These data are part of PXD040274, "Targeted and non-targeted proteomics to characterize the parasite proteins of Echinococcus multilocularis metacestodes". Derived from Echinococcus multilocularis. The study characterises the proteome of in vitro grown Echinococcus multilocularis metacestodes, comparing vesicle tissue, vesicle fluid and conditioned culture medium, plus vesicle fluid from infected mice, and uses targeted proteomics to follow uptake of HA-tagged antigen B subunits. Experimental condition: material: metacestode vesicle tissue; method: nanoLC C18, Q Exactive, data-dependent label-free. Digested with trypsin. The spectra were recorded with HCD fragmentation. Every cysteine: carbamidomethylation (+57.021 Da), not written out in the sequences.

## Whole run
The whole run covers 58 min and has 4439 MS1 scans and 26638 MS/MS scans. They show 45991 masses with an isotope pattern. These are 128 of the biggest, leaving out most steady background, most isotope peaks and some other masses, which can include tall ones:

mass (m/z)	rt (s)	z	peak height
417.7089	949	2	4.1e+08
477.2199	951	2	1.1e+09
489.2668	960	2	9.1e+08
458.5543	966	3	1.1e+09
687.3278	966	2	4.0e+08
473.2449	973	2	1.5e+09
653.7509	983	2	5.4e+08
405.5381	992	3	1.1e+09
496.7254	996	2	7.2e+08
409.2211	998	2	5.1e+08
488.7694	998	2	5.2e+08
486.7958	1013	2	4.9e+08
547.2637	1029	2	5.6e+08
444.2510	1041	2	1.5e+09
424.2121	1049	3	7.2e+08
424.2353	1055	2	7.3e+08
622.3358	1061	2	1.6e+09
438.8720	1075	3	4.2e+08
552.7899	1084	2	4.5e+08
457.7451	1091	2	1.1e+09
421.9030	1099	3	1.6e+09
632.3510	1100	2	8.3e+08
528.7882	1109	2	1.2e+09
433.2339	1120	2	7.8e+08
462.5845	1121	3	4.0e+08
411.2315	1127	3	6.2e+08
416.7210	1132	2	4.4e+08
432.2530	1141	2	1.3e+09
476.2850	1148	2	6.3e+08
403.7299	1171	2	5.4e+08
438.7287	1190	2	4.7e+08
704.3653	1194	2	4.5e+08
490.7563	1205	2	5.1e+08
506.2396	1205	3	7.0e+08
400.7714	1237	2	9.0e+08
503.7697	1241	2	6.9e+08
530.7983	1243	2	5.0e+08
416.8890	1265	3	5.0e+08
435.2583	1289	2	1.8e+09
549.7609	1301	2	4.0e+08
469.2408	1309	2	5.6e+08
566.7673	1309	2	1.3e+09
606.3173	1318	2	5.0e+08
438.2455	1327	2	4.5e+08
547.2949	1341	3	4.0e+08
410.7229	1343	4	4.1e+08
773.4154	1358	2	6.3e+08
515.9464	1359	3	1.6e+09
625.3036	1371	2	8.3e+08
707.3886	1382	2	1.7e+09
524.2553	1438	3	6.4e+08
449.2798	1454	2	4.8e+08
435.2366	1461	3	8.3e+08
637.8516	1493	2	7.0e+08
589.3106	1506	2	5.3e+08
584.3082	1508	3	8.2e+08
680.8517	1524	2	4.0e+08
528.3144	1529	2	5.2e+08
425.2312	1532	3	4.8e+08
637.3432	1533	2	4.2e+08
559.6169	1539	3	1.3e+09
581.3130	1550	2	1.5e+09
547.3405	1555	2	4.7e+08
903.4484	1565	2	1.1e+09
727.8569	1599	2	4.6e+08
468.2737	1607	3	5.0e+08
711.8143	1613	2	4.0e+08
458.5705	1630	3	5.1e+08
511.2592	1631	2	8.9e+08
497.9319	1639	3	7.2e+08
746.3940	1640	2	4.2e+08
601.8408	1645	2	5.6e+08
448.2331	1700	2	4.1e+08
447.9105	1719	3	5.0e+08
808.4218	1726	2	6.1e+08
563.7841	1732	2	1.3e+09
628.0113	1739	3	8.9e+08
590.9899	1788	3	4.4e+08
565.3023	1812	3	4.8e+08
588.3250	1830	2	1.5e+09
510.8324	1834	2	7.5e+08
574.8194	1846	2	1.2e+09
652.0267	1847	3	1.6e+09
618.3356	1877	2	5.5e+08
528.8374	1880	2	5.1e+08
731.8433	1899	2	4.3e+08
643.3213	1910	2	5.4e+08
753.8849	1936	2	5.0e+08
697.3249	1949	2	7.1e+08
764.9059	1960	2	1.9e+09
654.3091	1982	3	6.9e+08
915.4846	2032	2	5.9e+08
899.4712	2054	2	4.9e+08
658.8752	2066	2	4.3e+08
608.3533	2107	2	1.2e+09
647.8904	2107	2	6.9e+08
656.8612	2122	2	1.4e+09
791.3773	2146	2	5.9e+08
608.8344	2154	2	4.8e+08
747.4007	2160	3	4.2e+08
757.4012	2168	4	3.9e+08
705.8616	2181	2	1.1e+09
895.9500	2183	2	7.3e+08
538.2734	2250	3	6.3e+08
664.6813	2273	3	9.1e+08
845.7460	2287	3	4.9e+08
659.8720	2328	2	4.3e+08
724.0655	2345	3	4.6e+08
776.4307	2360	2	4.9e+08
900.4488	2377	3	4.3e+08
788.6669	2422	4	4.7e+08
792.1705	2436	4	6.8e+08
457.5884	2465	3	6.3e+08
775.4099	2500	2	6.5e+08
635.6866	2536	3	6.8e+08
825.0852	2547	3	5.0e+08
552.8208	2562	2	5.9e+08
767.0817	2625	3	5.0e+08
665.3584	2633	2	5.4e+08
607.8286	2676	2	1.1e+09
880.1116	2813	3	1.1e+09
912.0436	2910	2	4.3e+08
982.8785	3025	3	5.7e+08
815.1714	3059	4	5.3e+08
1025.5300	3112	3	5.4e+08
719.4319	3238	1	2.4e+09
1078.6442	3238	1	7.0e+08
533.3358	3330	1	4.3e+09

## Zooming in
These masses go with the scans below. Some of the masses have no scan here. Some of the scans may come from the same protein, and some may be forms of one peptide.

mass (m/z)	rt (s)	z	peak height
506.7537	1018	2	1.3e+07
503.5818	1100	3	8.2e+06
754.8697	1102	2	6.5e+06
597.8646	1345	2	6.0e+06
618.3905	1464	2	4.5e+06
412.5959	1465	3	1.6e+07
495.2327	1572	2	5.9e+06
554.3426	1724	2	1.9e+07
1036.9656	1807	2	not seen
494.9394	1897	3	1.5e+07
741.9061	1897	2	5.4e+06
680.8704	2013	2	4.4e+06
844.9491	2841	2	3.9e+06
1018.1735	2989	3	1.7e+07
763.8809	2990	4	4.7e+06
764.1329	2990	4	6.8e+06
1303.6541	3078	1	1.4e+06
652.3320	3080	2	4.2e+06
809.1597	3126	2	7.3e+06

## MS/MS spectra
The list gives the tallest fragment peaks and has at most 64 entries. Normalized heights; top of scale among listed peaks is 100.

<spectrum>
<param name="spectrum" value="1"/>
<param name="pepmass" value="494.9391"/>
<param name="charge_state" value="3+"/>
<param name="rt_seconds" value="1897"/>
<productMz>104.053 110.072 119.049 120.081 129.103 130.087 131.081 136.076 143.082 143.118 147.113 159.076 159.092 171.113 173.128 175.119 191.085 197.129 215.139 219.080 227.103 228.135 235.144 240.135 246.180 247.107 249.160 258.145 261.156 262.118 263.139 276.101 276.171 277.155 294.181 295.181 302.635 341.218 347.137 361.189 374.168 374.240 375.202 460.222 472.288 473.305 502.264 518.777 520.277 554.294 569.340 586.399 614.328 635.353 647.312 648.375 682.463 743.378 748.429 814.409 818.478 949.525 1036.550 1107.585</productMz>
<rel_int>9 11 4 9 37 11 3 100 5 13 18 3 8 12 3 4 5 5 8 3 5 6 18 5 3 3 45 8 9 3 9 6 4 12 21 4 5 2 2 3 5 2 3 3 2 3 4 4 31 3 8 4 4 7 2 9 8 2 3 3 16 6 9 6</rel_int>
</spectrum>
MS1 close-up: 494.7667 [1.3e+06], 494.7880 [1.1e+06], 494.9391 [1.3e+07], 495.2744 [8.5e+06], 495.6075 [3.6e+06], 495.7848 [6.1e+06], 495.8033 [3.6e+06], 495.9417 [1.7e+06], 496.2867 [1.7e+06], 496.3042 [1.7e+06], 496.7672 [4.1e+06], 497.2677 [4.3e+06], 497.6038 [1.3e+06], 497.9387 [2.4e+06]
Identified fragments: 136.076 (Y immonium) | 249.160 (a2) | 129.103 (y1-H2O) | 520.277 (y4) | 294.181 (y2) | 235.144 (YV-CO internal) | 147.113 (y1) | 818.478 (y7) | 143.118 (VA-CO internal) | 171.113 (VA internal) | 277.155 (b2) | 130.087 (y1-NH3) | 120.081 (F immonium) | 1036.550 (y9) | 263.139 (YV internal) | 648.375 (y5) | 104.053 (M immonium) | 258.145 (VAS internal) | 949.525 (y8) | 276.101 (SMG internal) | 1107.585 (y10) | 191.085 (SM-CO internal) | 240.135 (VAS-H2O internal) | 227.103 (PE internal) | 374.168 (PEF internal) | 502.264 (y4-H2O) | 518.777 (y9^2) | 276.171 (y2-H2O) | 159.076 (AS internal) | 554.294 (y10^2) | 219.080 (SM internal) | 131.081 (AS-CO internal) | 347.137 (ASMG internal)
Match: LYVASMGLKPEFK (prob. 99%)
Protein: Vacuolar protein sorting associated protein VTA1 (A0A068YAL4)

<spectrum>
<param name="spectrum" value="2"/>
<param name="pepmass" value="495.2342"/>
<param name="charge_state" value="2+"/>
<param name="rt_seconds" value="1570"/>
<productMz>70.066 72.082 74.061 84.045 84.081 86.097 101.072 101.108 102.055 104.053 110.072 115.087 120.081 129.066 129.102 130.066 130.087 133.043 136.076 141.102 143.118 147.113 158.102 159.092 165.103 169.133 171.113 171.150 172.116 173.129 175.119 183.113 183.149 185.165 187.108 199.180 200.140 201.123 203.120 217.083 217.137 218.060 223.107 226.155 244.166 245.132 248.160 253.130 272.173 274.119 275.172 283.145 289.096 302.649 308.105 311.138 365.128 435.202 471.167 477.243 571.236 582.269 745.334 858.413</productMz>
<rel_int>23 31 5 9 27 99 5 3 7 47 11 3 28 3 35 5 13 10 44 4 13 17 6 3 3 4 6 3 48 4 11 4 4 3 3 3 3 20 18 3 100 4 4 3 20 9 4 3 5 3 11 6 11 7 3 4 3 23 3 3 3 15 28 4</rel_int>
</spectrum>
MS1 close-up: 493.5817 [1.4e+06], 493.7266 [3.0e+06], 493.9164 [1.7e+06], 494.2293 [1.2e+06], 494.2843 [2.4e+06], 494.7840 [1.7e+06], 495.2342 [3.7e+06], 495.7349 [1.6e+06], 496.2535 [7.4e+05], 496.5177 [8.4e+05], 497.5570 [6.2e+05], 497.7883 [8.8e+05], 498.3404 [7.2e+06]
Identified fragments: 217.137 (a2) | 86.097 (L/I immonium) | 104.053 (M immonium) | 136.076 (Y immonium) | 129.102 (y1-H2O) | 745.334 (y6) | 120.081 (F immonium) | 84.081 (K-NH3 immonium) | 435.202 (y4) | 201.123 (y2-NH3) | 147.113 (y1) | 582.269 (y5) | 130.087 (y1-NH3) | 275.172 (y3) | 289.096 (CGA internal) | 133.043 (C(cam) immonium) | 245.132 (b2) | 283.145 (YF-CO internal) | 101.072 (GA-CO internal) | 218.060 (CG internal) | 311.138 (YF internal) | 858.413 (y7) | 308.105 (FC internal) | 365.128 (FCG internal) | 471.167 (YFC internal) | 200.140 (y2-H2O) | 101.108 (K immonium) | 129.066 (GA internal)
Match: MIYFCGAK (prob. 99%)
Protein: 40S ribosomal protein S7 (EmuJ_000844100, A0A068YER8)

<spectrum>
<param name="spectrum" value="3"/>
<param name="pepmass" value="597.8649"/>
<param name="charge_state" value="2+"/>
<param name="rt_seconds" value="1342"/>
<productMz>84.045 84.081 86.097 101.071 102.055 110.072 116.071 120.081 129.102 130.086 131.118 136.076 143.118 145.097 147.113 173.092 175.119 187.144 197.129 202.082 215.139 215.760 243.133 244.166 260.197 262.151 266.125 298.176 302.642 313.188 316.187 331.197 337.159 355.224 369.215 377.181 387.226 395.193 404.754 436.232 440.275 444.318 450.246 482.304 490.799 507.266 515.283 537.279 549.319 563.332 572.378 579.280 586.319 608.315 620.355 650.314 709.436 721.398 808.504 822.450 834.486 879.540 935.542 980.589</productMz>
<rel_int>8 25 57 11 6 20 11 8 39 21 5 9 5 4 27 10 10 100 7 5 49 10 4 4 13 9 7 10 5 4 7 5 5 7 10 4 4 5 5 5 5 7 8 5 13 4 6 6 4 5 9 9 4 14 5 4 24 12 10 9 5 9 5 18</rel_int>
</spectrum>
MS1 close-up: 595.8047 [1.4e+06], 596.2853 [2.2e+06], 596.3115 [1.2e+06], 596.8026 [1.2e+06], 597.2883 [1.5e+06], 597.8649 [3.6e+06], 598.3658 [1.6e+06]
Identified fragments: 187.144 (a2) | 86.097 (L/I immonium) | 215.139 (b2) | 129.102 (y1-H2O) | 147.113 (y1) | 84.081 (K-NH3 immonium) | 709.436 (y6) | 130.086 (y1-NH3) | 110.072 (H immonium) | 980.589 (y9) | 260.197 (y2) | 490.799 (y9^2) | 101.071 (Q immonium) | 808.504 (y7) | 369.215 (b4-H2O) | 173.092 (TA internal) | 298.176 (b3-H2O) | 879.540 (y8) | 572.378 (y5) | 822.450 (b8) | 84.045 (Q-NH3 immonium) | 450.246 (HQAI internal) | 355.224 (y6^2) | 266.125 (HQ internal) | 316.187 (b3) | 197.129 (b2-H2O) | 444.318 (y4) | 404.754 (y7^2) | 440.275 (y8^2) | 337.159 (HQA internal) | 436.232 (AVHQ internal) | 145.097 (TA-CO internal) | 387.226 (b4) | 313.188 (QAI internal)
Match: TLTAVHQAILK (prob. 99%)
Protein: 40S ribosomal protein S7 (EmuJ_000844100, A0A068YER8)

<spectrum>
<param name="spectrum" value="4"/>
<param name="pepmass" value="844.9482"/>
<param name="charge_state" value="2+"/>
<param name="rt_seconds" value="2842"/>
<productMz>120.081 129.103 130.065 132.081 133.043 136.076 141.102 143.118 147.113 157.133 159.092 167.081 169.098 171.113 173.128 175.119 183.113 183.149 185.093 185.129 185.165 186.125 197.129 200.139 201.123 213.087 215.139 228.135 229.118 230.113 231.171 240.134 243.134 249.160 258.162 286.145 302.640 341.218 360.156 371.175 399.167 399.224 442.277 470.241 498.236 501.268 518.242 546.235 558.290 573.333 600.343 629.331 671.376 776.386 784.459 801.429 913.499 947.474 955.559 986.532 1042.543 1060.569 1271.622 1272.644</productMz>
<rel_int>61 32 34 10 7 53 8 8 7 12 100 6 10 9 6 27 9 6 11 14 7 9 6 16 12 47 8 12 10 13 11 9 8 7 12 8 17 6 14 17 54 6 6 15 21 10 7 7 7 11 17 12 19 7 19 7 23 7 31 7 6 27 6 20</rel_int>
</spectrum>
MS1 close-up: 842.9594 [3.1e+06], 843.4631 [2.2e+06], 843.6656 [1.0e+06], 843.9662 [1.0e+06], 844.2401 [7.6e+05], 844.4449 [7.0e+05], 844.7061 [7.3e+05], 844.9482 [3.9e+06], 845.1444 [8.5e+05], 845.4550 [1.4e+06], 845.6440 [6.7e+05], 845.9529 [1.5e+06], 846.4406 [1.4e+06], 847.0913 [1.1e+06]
Identified fragments: 159.092 (W immonium) | 120.081 (F immonium) | 399.167 (PDW internal) | 1060.569 (b10) | 913.499 (b9) | 498.236 (PDWV internal) | 1272.644 (b12) | 671.376 (b7) | 784.459 (b8) | 600.343 (b6) | 360.156 (FPD internal) | 629.331 (y5) | 201.123 (b2) | 231.171 (y2) | 501.268 (b5) | 183.113 (b2-H2O) | 240.134 (b3-H2O) | 546.235 (FPDW internal) | 399.224 (DVAI internal) | 173.128 (a2)
Match: LSGKDVAIEFPDWVL (prob. 99%)
Protein: 40S ribosomal protein S7 (EmuJ_000844100, A0A068YER8)

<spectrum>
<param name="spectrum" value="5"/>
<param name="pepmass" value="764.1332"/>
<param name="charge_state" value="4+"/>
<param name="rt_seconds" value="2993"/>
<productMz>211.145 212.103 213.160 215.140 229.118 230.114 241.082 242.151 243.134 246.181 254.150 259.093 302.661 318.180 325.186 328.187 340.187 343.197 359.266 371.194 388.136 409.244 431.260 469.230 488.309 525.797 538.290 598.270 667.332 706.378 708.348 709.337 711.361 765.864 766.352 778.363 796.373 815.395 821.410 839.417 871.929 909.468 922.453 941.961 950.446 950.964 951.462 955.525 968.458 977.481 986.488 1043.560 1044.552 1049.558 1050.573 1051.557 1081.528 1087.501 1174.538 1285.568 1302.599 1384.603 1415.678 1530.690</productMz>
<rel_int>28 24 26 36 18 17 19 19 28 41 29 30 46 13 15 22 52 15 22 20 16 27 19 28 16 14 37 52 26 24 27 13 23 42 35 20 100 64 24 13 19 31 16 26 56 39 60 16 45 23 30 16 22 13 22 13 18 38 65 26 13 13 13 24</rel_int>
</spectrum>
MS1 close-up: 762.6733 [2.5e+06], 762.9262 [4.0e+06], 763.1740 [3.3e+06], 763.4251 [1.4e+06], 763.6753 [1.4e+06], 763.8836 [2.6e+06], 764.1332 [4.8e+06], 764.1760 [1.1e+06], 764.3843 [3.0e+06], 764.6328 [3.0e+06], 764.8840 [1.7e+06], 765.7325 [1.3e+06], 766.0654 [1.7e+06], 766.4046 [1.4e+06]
Identified fragments: 1174.538 (y10) | 815.395 (y14^2) | 951.462 (y17^2 M+1) | 950.446 (y8) | 598.270 (PLEEE internal) | 340.187 (PLE internal) | 968.458 (b9) | 765.864 (y13^2) | 246.181 (y2) | 950.964 (y17^2) | 1087.501 (y9) | 538.290 (PTPLE internal) | 215.140 (TL internal) | 259.093 (EE internal) | 986.488 (y18^2) | 243.134 (LE internal) | 469.230 (PLEE internal) | 211.145 (PL internal) | 708.348 (y12^2) | 409.244 (PTPL internal) | 667.332 (PTPLEE internal) | 941.961 (y17-H2O^2) | 1285.568 (y11-NH3) | 213.160 (LV internal) | 1530.690 (y13) | 212.103 (AGT-H2O internal) | 706.378 (y6) | 821.410 (y7) | 977.481 (y18-H2O^2) | 359.266 (y3) | 328.187 (LVD internal) | 371.194 (b4) | 241.082 (EE-H2O internal) | 242.151 (a3) | 871.929 (y15^2) | 1081.528 (b10) | 229.118 (DL internal) | 230.114 (AGT internal) | 488.309 (y4) | 922.453 (y16^2) | 388.136 (EEE internal) | 343.197 (a4) | 1415.678 (y12) | 1302.599 (y11) | 839.417 (b8)
Match: TAPTPLEEEIAGTLVDLQSHEDMSELVK via the M+1 peak (prob. 99%)
Protein: 40S ribosomal protein S7 (EmuJ_000844100, A0A068YER8)

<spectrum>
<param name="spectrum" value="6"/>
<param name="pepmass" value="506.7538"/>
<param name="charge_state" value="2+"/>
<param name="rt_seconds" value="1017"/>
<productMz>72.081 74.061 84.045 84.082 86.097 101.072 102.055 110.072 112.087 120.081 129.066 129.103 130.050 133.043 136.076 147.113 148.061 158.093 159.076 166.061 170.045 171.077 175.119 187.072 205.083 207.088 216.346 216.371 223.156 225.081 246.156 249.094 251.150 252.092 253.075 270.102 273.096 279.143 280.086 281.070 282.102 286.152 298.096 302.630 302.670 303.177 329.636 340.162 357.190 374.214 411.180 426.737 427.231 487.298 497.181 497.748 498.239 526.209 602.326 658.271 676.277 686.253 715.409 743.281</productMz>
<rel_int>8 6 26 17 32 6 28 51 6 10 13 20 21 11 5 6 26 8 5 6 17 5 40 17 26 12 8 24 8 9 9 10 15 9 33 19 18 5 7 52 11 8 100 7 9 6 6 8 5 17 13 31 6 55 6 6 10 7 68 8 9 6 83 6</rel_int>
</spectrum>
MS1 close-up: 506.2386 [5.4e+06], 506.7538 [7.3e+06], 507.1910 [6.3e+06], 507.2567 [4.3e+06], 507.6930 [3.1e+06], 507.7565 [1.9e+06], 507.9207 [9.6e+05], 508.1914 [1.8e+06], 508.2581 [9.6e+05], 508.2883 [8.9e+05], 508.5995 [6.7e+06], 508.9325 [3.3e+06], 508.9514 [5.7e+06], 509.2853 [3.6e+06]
Identified fragments: 298.096 (b2) | 715.409 (y6) | 602.326 (y5) | 487.298 (y4) | 110.072 (H immonium) | 175.119 (y1) | 86.097 (L/I immonium) | 426.737 (y7^2) | 84.045 (Q-NH3 immonium) | 270.102 (a2) | 374.214 (y3) | 251.150 (HL internal) | 411.180 (b3) | 133.043 (a1) | 498.239 (precursor-NH3^2) | 158.093 (y1-NH3) | 286.152 (y2-NH3) | 223.156 (HL-CO internal) | 280.086 (b2-H2O) | 526.209 (b4) | 112.087 (R-NH3 immonium) | 101.072 (Q immonium) | 303.177 (y2) | 497.748 (precursor-H2O^2) | 357.190 (y3-NH3)
Match: CHLDIAQR (prob. 99%)
Protein: 40S ribosomal protein S7 (EmuJ_000844100, A0A068YER8)

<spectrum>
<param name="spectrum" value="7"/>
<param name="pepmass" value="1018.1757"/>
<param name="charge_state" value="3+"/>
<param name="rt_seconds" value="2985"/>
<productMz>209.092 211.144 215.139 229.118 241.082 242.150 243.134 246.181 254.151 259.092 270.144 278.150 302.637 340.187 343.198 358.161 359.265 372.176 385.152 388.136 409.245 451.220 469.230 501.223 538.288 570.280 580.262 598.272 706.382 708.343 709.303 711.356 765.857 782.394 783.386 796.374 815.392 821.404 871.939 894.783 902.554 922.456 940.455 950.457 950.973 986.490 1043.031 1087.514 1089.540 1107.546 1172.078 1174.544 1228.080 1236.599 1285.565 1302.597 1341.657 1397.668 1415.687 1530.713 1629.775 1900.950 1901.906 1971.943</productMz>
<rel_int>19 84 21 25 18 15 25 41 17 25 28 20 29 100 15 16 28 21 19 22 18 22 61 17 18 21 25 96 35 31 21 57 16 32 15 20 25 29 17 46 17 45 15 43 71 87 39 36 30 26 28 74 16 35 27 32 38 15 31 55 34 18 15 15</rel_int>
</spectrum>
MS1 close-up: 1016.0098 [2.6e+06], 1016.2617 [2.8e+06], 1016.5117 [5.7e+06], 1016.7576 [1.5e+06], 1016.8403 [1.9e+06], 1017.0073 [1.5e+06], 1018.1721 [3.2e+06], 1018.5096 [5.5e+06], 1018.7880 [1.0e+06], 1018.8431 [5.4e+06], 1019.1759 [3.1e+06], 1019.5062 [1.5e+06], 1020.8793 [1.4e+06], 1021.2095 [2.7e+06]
Identified fragments: 340.187 (PLE internal) | 598.272 (PLEEE internal) | 986.490 (y18^2) | 211.144 (PL internal) | 1174.544 (y10) | 950.973 (y17^2) | 469.230 (PLEE internal) | 711.356 (PLEEEI internal) | 1530.713 (y13) | 922.456 (y16^2) | 950.457 (y8) | 246.181 (y2) | 1043.031 (y19^2) | 1341.657 (y24^2) | 1087.514 (y9) | 1236.599 (y22^2) | 706.382 (y6) | 1629.775 (y14) | 1302.597 (y11) | 708.343 (y12^2) | 1415.687 (y12) | 821.404 (y7) | 1172.078 (y21^2) | 270.144 (b3) | 359.265 (y3) | 1285.565 (y11-NH3) | 1107.546 (y20^2) | 259.092 (EE internal) | 243.134 (LE internal) | 229.118 (DL internal) | 815.392 (y14^2) | 388.136 (EEE internal) | 215.139 (TL internal) | 372.176 (LEE internal) | 538.288 (PTPLE internal) | 1900.950 (y17) | 241.082 (EE-H2O internal) | 409.245 (PTPL internal) | 871.939 (y15^2) | 501.223 (LEEE internal) | 1228.080 (y22-NH3^2) | 765.857 (y13^2) | 1397.668 (y12-H2O) | 242.150 (a3) | 343.198 (IAGT internal) | 1971.943 (y18)
Match: TAPTPLEEEIAGTLVDLQSHEDMSELVK (prob. 99%)
Protein: 40S ribosomal protein S7 (EmuJ_000844100, A0A068YER8)

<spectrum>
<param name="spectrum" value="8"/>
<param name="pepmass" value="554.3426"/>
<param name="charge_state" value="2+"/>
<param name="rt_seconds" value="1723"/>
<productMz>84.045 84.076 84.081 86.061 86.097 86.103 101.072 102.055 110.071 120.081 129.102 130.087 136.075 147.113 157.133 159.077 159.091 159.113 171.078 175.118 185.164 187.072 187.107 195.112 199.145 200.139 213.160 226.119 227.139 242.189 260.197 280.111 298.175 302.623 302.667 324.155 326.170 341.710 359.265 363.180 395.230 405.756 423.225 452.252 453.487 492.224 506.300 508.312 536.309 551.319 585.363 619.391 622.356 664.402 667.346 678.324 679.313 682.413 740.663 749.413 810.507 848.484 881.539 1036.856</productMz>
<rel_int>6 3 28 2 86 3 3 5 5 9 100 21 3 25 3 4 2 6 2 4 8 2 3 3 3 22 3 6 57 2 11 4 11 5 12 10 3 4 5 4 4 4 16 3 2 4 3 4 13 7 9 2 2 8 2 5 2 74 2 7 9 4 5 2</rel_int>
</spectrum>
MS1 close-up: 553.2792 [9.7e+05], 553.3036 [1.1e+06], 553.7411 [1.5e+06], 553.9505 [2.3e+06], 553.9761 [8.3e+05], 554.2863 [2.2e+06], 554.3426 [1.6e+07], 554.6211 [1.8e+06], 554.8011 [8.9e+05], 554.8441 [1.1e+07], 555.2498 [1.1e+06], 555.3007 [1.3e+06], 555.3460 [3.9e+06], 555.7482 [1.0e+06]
Identified fragments: 129.102 (y1-H2O) | 86.097 (L/I immonium) | 682.413 (y6) | 227.139 (b2) | 84.081 (K-NH3 immonium) | 147.113 (y1) | 200.139 (AK internal) | 130.087 (y1-NH3) | 423.225 (PPEV internal) | 536.309 (PPEVL internal) | 298.175 (b3) | 260.197 (y2) | 324.155 (PPE internal) | 810.507 (y7) | 585.363 (y5) | 664.402 (y6-H2O) | 185.164 (VL-CO internal) | 749.413 (b7) | 84.045 (E-H2O immonium) | 881.539 (y8) | 102.055 (E immonium) | 359.265 (y3) | 848.484 (b8) | 341.710 (y6^2) | 405.756 (y7^2) | 506.300 (b5-NH3) | 326.170 (PEV internal) | 213.160 (VL internal) | 452.252 (KPPE internal) | 199.145 (a2) | 195.112 (PP internal) | 86.061 (a1)
Match: [Acetyl]-ALAKPPEVLK (prob. 99%)
Protein: Vacuolar protein sorting associated protein VTA1 (A0A068YAL4)

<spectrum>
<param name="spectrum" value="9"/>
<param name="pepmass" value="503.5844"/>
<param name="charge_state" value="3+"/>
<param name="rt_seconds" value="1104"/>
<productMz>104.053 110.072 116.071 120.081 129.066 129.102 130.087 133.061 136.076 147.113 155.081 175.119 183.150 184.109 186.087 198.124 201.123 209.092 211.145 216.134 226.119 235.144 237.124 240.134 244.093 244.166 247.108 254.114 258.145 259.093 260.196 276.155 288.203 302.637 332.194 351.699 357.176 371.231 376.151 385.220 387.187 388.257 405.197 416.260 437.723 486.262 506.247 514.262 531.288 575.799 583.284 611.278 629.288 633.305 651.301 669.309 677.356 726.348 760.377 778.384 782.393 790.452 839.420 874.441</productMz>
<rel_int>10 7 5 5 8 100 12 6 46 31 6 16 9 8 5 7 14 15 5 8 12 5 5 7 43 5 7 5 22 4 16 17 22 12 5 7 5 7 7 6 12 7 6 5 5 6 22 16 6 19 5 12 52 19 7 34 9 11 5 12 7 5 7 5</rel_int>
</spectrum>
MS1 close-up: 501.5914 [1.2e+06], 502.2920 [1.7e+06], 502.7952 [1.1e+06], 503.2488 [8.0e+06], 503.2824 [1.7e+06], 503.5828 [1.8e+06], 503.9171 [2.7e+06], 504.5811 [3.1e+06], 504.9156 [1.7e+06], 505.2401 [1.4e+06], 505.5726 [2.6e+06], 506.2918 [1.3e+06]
Identified fragments: 129.102 (y1-H2O) | 629.288 (b6) | 136.076 (Y immonium) | 669.309 (y5) | 147.113 (y1) | 506.247 (y4) | 258.145 (y2-H2O) | 276.155 (y2) | 514.262 (b5) | 611.278 (b6-H2O) | 387.187 (y3-H2O) | 130.087 (y1-NH3) | 726.348 (b7) | 184.109 (b4-H2O^2) | 651.301 (y5-H2O) | 839.420 (b8) | 782.393 (y6) | 405.197 (y3) | 385.220 (b4)
Match: KANAEDPLYTEEK via the M+1 peak (prob. 99%)
Protein: Vacuolar protein sorting associated protein VTA1 (A0A068YAL4)

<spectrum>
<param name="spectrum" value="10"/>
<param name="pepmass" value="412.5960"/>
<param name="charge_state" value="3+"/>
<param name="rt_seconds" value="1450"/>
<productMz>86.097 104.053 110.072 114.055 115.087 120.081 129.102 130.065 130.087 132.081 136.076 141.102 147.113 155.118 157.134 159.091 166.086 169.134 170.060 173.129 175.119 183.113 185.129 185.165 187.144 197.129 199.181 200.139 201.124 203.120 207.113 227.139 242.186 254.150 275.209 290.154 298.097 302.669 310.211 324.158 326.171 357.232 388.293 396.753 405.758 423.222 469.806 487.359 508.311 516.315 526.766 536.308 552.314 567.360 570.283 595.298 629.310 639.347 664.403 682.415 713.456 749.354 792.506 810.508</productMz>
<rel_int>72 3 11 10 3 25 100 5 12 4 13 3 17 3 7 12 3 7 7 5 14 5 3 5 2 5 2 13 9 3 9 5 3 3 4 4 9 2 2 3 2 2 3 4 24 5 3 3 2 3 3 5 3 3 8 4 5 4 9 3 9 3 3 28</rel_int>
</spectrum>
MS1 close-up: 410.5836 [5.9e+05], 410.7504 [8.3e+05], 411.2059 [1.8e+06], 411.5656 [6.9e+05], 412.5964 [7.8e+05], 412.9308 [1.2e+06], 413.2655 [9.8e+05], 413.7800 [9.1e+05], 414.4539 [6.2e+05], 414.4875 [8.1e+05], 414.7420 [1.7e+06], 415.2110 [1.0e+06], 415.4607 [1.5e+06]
Compared with scan 8, the neutral mass is about 128.10 Da heavier. Shared peaks include that scan's b2 and y1. Shifted by that mass, divided by the ion's charge: scan 8's y2 to 388.293 (y3 here), y3 to 487.359 (y4 here), y5 to 713.456 (y6 here), y6 to 810.508 (y7 here), y6^2 to 405.758 (y7^2 here).
Identified fragments: 129.102 (y1-H2O) | 86.097 (L/I immonium) | 810.508 (y7) | 405.758 (y7^2) | 147.113 (y1) | 130.087 (y1-NH3) | 114.055 (b1) | 713.456 (y6) | 664.403 (PPEVLK internal) | 536.308 (PPEVL internal) | 227.139 (b2) | 423.222 (PPEV internal) | 396.753 (y7-H2O^2) | 275.209 (y2) | 324.158 (PPE internal) | 487.359 (y4) | 469.806 (y8^2) | 792.506 (y7-H2O) | 388.293 (y3) | 357.232 (y6^2) | 326.171 (PEV internal)
Match: [Acetyl]-ALAKPPEVLKK (prob. 99%)
Protein: Vacuolar protein sorting associated protein VTA1 (A0A068YAL4)

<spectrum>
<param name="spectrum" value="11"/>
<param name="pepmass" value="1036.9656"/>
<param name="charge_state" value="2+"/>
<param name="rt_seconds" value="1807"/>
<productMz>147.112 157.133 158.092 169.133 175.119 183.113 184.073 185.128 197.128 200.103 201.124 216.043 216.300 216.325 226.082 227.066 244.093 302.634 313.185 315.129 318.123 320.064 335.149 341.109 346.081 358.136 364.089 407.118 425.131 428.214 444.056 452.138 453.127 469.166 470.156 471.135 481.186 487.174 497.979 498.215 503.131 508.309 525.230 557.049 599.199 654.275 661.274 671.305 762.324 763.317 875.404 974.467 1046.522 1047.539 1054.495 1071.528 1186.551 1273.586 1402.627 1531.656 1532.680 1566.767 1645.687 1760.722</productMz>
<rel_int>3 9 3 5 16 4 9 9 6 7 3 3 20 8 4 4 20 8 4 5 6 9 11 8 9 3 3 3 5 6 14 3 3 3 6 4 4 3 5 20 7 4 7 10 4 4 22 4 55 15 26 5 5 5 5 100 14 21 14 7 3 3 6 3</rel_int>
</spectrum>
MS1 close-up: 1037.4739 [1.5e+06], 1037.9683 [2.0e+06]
Identified fragments: 1071.528 (y8) | 762.324 (y5) | 875.404 (y6) | 661.274 (y4) | 1273.586 (y10) | 244.093 (QD internal) | 498.215 (y3) | 175.119 (y1) | 1186.551 (y9) | 1402.627 (y11) | 335.149 (y2) | 185.128 (b2) | 157.133 (a2) | 200.103 (AQ internal) | 525.230 (b5-NH3) | 1531.656 (y12) | 197.128 (PV internal) | 318.123 (y2-NH3) | 428.214 (b4) | 1645.687 (y13) | 315.129 (AQD internal) | 1054.495 (y8-NH3) | 169.133 (PV-CO internal) | 974.467 (y7) | 481.186 (y3-NH3) | 671.305 (b6) | 313.185 (b3) | 654.275 (b6-NH3) | 358.136 (QDN internal) | 158.092 (y1-NH3) | 1760.722 (y14) | 487.174 (QDNE internal)
Match: LAQDNEESDPVITYYCR (prob. 99%)
Protein: Vacuolar protein sorting associated protein VTA1 (A0A068YAL4)

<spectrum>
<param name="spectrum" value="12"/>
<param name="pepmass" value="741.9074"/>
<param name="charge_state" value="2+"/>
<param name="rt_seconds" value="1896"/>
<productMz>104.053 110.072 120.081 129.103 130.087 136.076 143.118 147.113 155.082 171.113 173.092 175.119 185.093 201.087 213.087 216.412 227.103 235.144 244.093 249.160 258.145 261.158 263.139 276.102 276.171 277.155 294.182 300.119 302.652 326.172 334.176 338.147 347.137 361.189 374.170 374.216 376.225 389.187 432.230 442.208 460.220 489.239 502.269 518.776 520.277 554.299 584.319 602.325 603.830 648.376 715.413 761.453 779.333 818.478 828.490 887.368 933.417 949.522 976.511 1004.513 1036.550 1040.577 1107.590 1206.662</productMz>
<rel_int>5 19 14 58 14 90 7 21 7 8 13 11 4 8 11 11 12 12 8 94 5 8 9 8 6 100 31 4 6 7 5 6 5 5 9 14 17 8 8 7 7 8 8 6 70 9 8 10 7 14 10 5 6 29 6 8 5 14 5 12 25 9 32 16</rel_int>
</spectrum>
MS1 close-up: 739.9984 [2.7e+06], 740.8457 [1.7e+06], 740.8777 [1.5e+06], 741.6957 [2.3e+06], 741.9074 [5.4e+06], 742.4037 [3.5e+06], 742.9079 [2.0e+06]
The same neutral mass as scan 1, in a different charge state and at about the same time. The peaks in common include scan 1's y4, y5, y7, y8, y9, y9^2, y10 and y10^2.
Identified fragments: 277.155 (b2) | 249.160 (a2) | 136.076 (Y immonium) | 520.277 (y4) | 129.103 (y1-H2O) | 1107.590 (y10) | 294.182 (y2) | 818.478 (y7) | 1036.550 (y9) | 147.113 (y1) | 376.225 (b3) | 1206.662 (y11) | 130.087 (y1-NH3) | 949.522 (y8) | 120.081 (F immonium) | 648.376 (y5) | 227.103 (PE internal) | 235.144 (YV-CO internal) | 374.170 (PEF internal) | 554.299 (y10^2) | 263.139 (YV internal) | 276.102 (SMG internal) | 171.113 (VA internal) | 502.269 (y4-H2O) | 389.187 (VASM internal) | 603.830 (y11^2) | 143.118 (VA-CO internal) | 518.776 (y9^2) | 276.171 (y2-H2O) | 258.145 (VAS internal) | 334.176 (YVA internal) | 761.453 (y6) | 347.137 (ASMG internal) | 104.053 (M immonium)
Match: LYVASMGLKPEFK (prob. 99%)
Protein: Vacuolar protein sorting associated protein VTA1 (A0A068YAL4)

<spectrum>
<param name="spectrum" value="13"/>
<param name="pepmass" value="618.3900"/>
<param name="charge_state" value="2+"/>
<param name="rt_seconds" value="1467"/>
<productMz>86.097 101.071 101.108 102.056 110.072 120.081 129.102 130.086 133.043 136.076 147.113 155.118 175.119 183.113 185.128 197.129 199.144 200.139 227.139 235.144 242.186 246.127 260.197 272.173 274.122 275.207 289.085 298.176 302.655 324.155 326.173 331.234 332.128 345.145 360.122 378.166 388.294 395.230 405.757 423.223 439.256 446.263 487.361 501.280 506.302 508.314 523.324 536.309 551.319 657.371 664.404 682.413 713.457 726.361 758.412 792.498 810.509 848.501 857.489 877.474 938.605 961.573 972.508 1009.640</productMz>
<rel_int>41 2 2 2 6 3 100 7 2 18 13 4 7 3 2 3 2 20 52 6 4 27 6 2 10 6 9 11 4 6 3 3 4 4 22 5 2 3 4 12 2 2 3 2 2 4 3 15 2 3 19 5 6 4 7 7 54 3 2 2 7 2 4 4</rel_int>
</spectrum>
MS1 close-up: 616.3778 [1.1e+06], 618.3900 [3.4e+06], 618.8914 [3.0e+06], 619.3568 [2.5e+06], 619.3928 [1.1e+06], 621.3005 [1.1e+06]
The same neutral mass as scan 10, at another charge and at about the same time. The peaks in common include that scan's b2, y1, y2, y3, y4, y6, y7 and y7^2.
Identified fragments: 129.102 (y1-H2O) | 810.509 (y7) | 227.139 (b2) | 86.097 (L/I immonium) | 664.404 (PPEVLK internal) | 536.309 (PPEVL internal) | 147.113 (y1) | 423.223 (PPEV internal) | 298.176 (b3) | 130.086 (y1-NH3) | 938.605 (y8) | 792.498 (y7-H2O) | 713.457 (y6) | 324.155 (PPE internal) | 275.207 (y2) | 405.757 (y7^2) | 1009.640 (y9) | 326.173 (PEV internal) | 487.361 (y4) | 523.324 (b5) | 199.144 (a2) | 506.302 (b5-NH3) | 439.256 (PEVL internal) | 388.294 (y3) | 961.573 (b9) | 102.056 (E immonium) | 101.108 (K immonium)
Match: [Acetyl]-ALAKPPEVLKK (prob. 99%)
Protein: Vacuolar protein sorting associated protein VTA1 (A0A068YAL4)

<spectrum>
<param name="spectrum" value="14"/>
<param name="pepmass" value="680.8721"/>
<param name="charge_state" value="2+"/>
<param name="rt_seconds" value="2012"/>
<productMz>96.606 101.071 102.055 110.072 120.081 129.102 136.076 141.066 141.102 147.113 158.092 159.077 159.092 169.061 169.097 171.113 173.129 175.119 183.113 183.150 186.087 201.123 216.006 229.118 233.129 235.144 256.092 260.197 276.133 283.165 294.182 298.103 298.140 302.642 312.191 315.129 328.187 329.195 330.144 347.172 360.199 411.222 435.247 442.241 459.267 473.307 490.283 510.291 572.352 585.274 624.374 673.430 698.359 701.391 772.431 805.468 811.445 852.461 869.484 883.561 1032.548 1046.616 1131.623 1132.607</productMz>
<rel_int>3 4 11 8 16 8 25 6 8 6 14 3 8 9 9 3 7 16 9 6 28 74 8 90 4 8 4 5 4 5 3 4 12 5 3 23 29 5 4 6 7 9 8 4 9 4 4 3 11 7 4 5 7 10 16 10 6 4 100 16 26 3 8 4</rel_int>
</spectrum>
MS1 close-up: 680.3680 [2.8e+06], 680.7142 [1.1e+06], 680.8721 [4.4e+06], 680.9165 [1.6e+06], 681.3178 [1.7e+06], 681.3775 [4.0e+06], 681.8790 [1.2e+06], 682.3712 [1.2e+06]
Identified fragments: 869.484 (y8) | 229.118 (b2) | 201.123 (a2) | 328.187 (b3) | 186.087 (GQ internal) | 1032.548 (y9) | 136.076 (Y immonium) | 772.431 (y7) | 175.119 (y1) | 158.092 (y1-NH3) | 298.140 (PAE internal) | 572.352 (y5) | 102.055 (E immonium) | 701.391 (y6) | 169.097 (PA internal) | 459.267 (y4) | 411.222 (PAEI internal) | 1131.623 (y10) | 435.247 (y8^2) | 141.102 (PA-CO internal) | 360.199 (y3) | 852.461 (y8-NH3) | 442.241 (y4-NH3) | 101.071 (Q immonium) | 510.291 (PAEIV internal)
Match: DIVYPAEIVGQR via the M+1 peak (prob. 99%)
Protein: 40S ribosomal protein S7 (EmuJ_000844100, A0A068YER8)

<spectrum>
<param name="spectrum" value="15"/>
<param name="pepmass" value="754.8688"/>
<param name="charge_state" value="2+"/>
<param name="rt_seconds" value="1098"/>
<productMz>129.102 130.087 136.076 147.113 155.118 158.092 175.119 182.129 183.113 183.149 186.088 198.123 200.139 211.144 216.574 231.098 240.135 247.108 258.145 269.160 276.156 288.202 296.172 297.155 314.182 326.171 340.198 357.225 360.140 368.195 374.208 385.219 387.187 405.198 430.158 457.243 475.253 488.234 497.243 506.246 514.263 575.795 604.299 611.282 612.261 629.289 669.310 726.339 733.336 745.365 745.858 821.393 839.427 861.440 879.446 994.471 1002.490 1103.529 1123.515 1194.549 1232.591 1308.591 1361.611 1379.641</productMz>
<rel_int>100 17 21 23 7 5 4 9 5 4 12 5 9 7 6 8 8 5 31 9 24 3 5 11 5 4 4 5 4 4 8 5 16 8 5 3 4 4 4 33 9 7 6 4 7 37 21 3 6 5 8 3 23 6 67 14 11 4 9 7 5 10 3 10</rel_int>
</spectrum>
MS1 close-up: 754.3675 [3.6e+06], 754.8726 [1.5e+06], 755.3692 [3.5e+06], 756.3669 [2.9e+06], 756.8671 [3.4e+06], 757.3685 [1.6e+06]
Identified fragments: 129.102 (y1-H2O) | 879.446 (y7) | 629.289 (b6) | 506.246 (y4) | 258.145 (y2-H2O) | 276.156 (y2) | 839.427 (b8) | 147.113 (y1) | 669.310 (y5) | 136.076 (Y immonium) | 130.087 (y1-NH3) | 387.187 (y3-H2O) | 994.471 (y8) | 186.088 (AN internal) | 1002.490 (b9) | 297.155 (b3-NH3) | 1379.641 (y12) | 1308.591 (y11) | 200.139 (b2) | 1123.515 (y9) | 514.263 (b5) | 182.129 (b2-H2O) | 374.208 (PLY internal) | 231.098 (TE internal) | 405.198 (y3) | 745.858 (precursor-NH3^2) | 612.261 (b6-NH3) | 1194.549 (y10) | 211.144 (PL internal) | 861.440 (y7-H2O) | 733.336 (PLYTEE internal) | 604.299 (PLYTE internal) | 183.113 (b2-NH3) | 430.158 (NAED internal) | 357.225 (a4) | 314.182 (b3) | 385.219 (b4) | 158.092 (AN-CO internal) | 1232.591 (b11) | 745.365 (precursor-H2O^2) | 296.172 (b3-H2O) | 183.149 (PL-CO internal) | 611.282 (b6-H2O) | 368.195 (b4-NH3) | 326.171 (DPL internal) | 1103.529 (b10) | 360.140 (TEE internal) | 475.253 (PLYT internal) | 488.234 (y4-H2O) | 726.339 (b7) | 1361.611 (b12)
Match: KANAEDPLYTEEK via the M+1 peak (prob. 99%)
Protein: Vacuolar protein sorting associated protein VTA1 (A0A068YAL4)

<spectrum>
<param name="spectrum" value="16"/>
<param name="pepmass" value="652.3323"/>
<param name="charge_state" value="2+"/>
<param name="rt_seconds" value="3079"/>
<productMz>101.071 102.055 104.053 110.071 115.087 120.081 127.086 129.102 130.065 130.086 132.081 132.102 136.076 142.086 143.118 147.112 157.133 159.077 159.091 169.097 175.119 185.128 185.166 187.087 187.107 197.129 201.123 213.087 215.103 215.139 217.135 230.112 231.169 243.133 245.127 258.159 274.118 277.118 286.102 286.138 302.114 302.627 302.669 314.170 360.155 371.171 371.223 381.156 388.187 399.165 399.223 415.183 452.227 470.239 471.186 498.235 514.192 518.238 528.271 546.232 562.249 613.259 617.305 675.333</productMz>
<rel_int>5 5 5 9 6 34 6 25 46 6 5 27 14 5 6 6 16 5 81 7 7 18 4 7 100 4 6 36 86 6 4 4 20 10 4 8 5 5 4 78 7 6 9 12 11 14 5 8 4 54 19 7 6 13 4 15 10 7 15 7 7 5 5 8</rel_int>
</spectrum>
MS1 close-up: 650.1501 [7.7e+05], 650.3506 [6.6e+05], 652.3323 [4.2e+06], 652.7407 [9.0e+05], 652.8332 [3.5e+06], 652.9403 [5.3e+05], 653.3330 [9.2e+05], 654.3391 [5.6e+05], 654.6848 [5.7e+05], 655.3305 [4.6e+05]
Against scan 4, this peptide measures about 385.23 Da lighter. Shared peaks include scan 4's y2. Shifted by that mass: scan 4's b7 to 286.138 (b3 here), b8 to 399.223 (b4 here), b9 to 528.271 (b5 here), b10 to 675.333 (b6 here).
Identified fragments: 187.107 (a2) | 215.103 (b2) | 159.091 (W immonium) | 286.138 (b3) | 399.165 (PDW internal) | 213.087 (PD internal) | 120.081 (F immonium) | 132.102 (y1) | 231.169 (y2) | 399.223 (b4) | 185.128 (AI internal) | 157.133 (AI-CO internal) | 528.271 (b5) | 498.235 (PDWV internal) | 314.170 (AIE internal) | 360.155 (FPD internal) | 243.133 (IE internal) | 675.333 (b6) | 302.114 (DW internal) | 546.232 (FPDW internal) | 215.139 (IE-CO internal) | 274.118 (DW-CO internal) | 277.118 (EF internal) | 102.055 (E immonium) | 245.127 (FP internal) | 217.135 (FP-CO internal)
Match: DVAIEFPDWVL (prob. 99%)
Protein: 40S ribosomal protein S7 (EmuJ_000844100, A0A068YER8)

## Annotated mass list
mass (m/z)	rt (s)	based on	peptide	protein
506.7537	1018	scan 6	CHLDIAQR	40S ribosomal protein S7 (A0A068YER8)
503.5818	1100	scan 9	KANAEDPLYTEEK via the M+1 peak	Vacuolar protein sorting associated protein VTA1 (A0A068YAL4)
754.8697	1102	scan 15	KANAEDPLYTEEK via the M+1 peak	Vacuolar protein sorting associated protein VTA1 (A0A068YAL4)
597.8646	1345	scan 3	TLTAVHQAILK	40S ribosomal protein S7 (A0A068YER8)
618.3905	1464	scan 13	[Acetyl]-ALAKPPEVLKK	Vacuolar protein sorting associated protein VTA1 (A0A068YAL4)
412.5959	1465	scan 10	[Acetyl]-ALAKPPEVLKK	Vacuolar protein sorting associated protein VTA1 (A0A068YAL4)
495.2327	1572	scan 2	MIYFCGAK	40S ribosomal protein S7 (A0A068YER8)
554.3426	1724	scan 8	[Acetyl]-ALAKPPEVLK	Vacuolar protein sorting associated protein VTA1 (A0A068YAL4)
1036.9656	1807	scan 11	LAQDNEESDPVITYYCR	Vacuolar protein sorting associated protein VTA1 (A0A068YAL4)
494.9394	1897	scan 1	LYVASMGLKPEFK	Vacuolar protein sorting associated protein VTA1 (A0A068YAL4)
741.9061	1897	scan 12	LYVASMGLKPEFK	Vacuolar protein sorting associated protein VTA1 (A0A068YAL4)
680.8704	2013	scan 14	DIVYPAEIVGQR via the M+1 peak	40S ribosomal protein S7 (A0A068YER8)
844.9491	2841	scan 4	LSGKDVAIEFPDWVL	40S ribosomal protein S7 (A0A068YER8)
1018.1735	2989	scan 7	TAPTPLEEEIAGTLVDLQSHEDMSELVK	40S ribosomal protein S7 (A0A068YER8)
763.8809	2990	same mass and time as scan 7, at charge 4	TAPTPLEEEIAGTLVDLQSHEDMSELVK	40S ribosomal protein S7 (A0A068YER8)
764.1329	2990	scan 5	TAPTPLEEEIAGTLVDLQSHEDMSELVK via the M+1 peak	40S ribosomal protein S7 (A0A068YER8)
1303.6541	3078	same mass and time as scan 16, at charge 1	DVAIEFPDWVL	40S ribosomal protein S7 (A0A068YER8)
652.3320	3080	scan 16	DVAIEFPDWVL	40S ribosomal protein S7 (A0A068YER8)
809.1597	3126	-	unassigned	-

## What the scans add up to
- Scans 1, 8, 9, 10, 11, 12, 13 and 15: 5 peptides of Vacuolar protein sorting associated protein VTA1 (A0A068YAL4). These scans cover residues 2-12, 19-48 and 68-80 of its 255 residues.
- Scans 2, 3, 4, 5, 6, 7, 14 and 16: 7 peptides of 40S ribosomal protein S7 (EmuJ_000844100, A0A068YER8). These scans cover residues 12-47, 118-140, 153-160 and 168-182 of its 182 residues.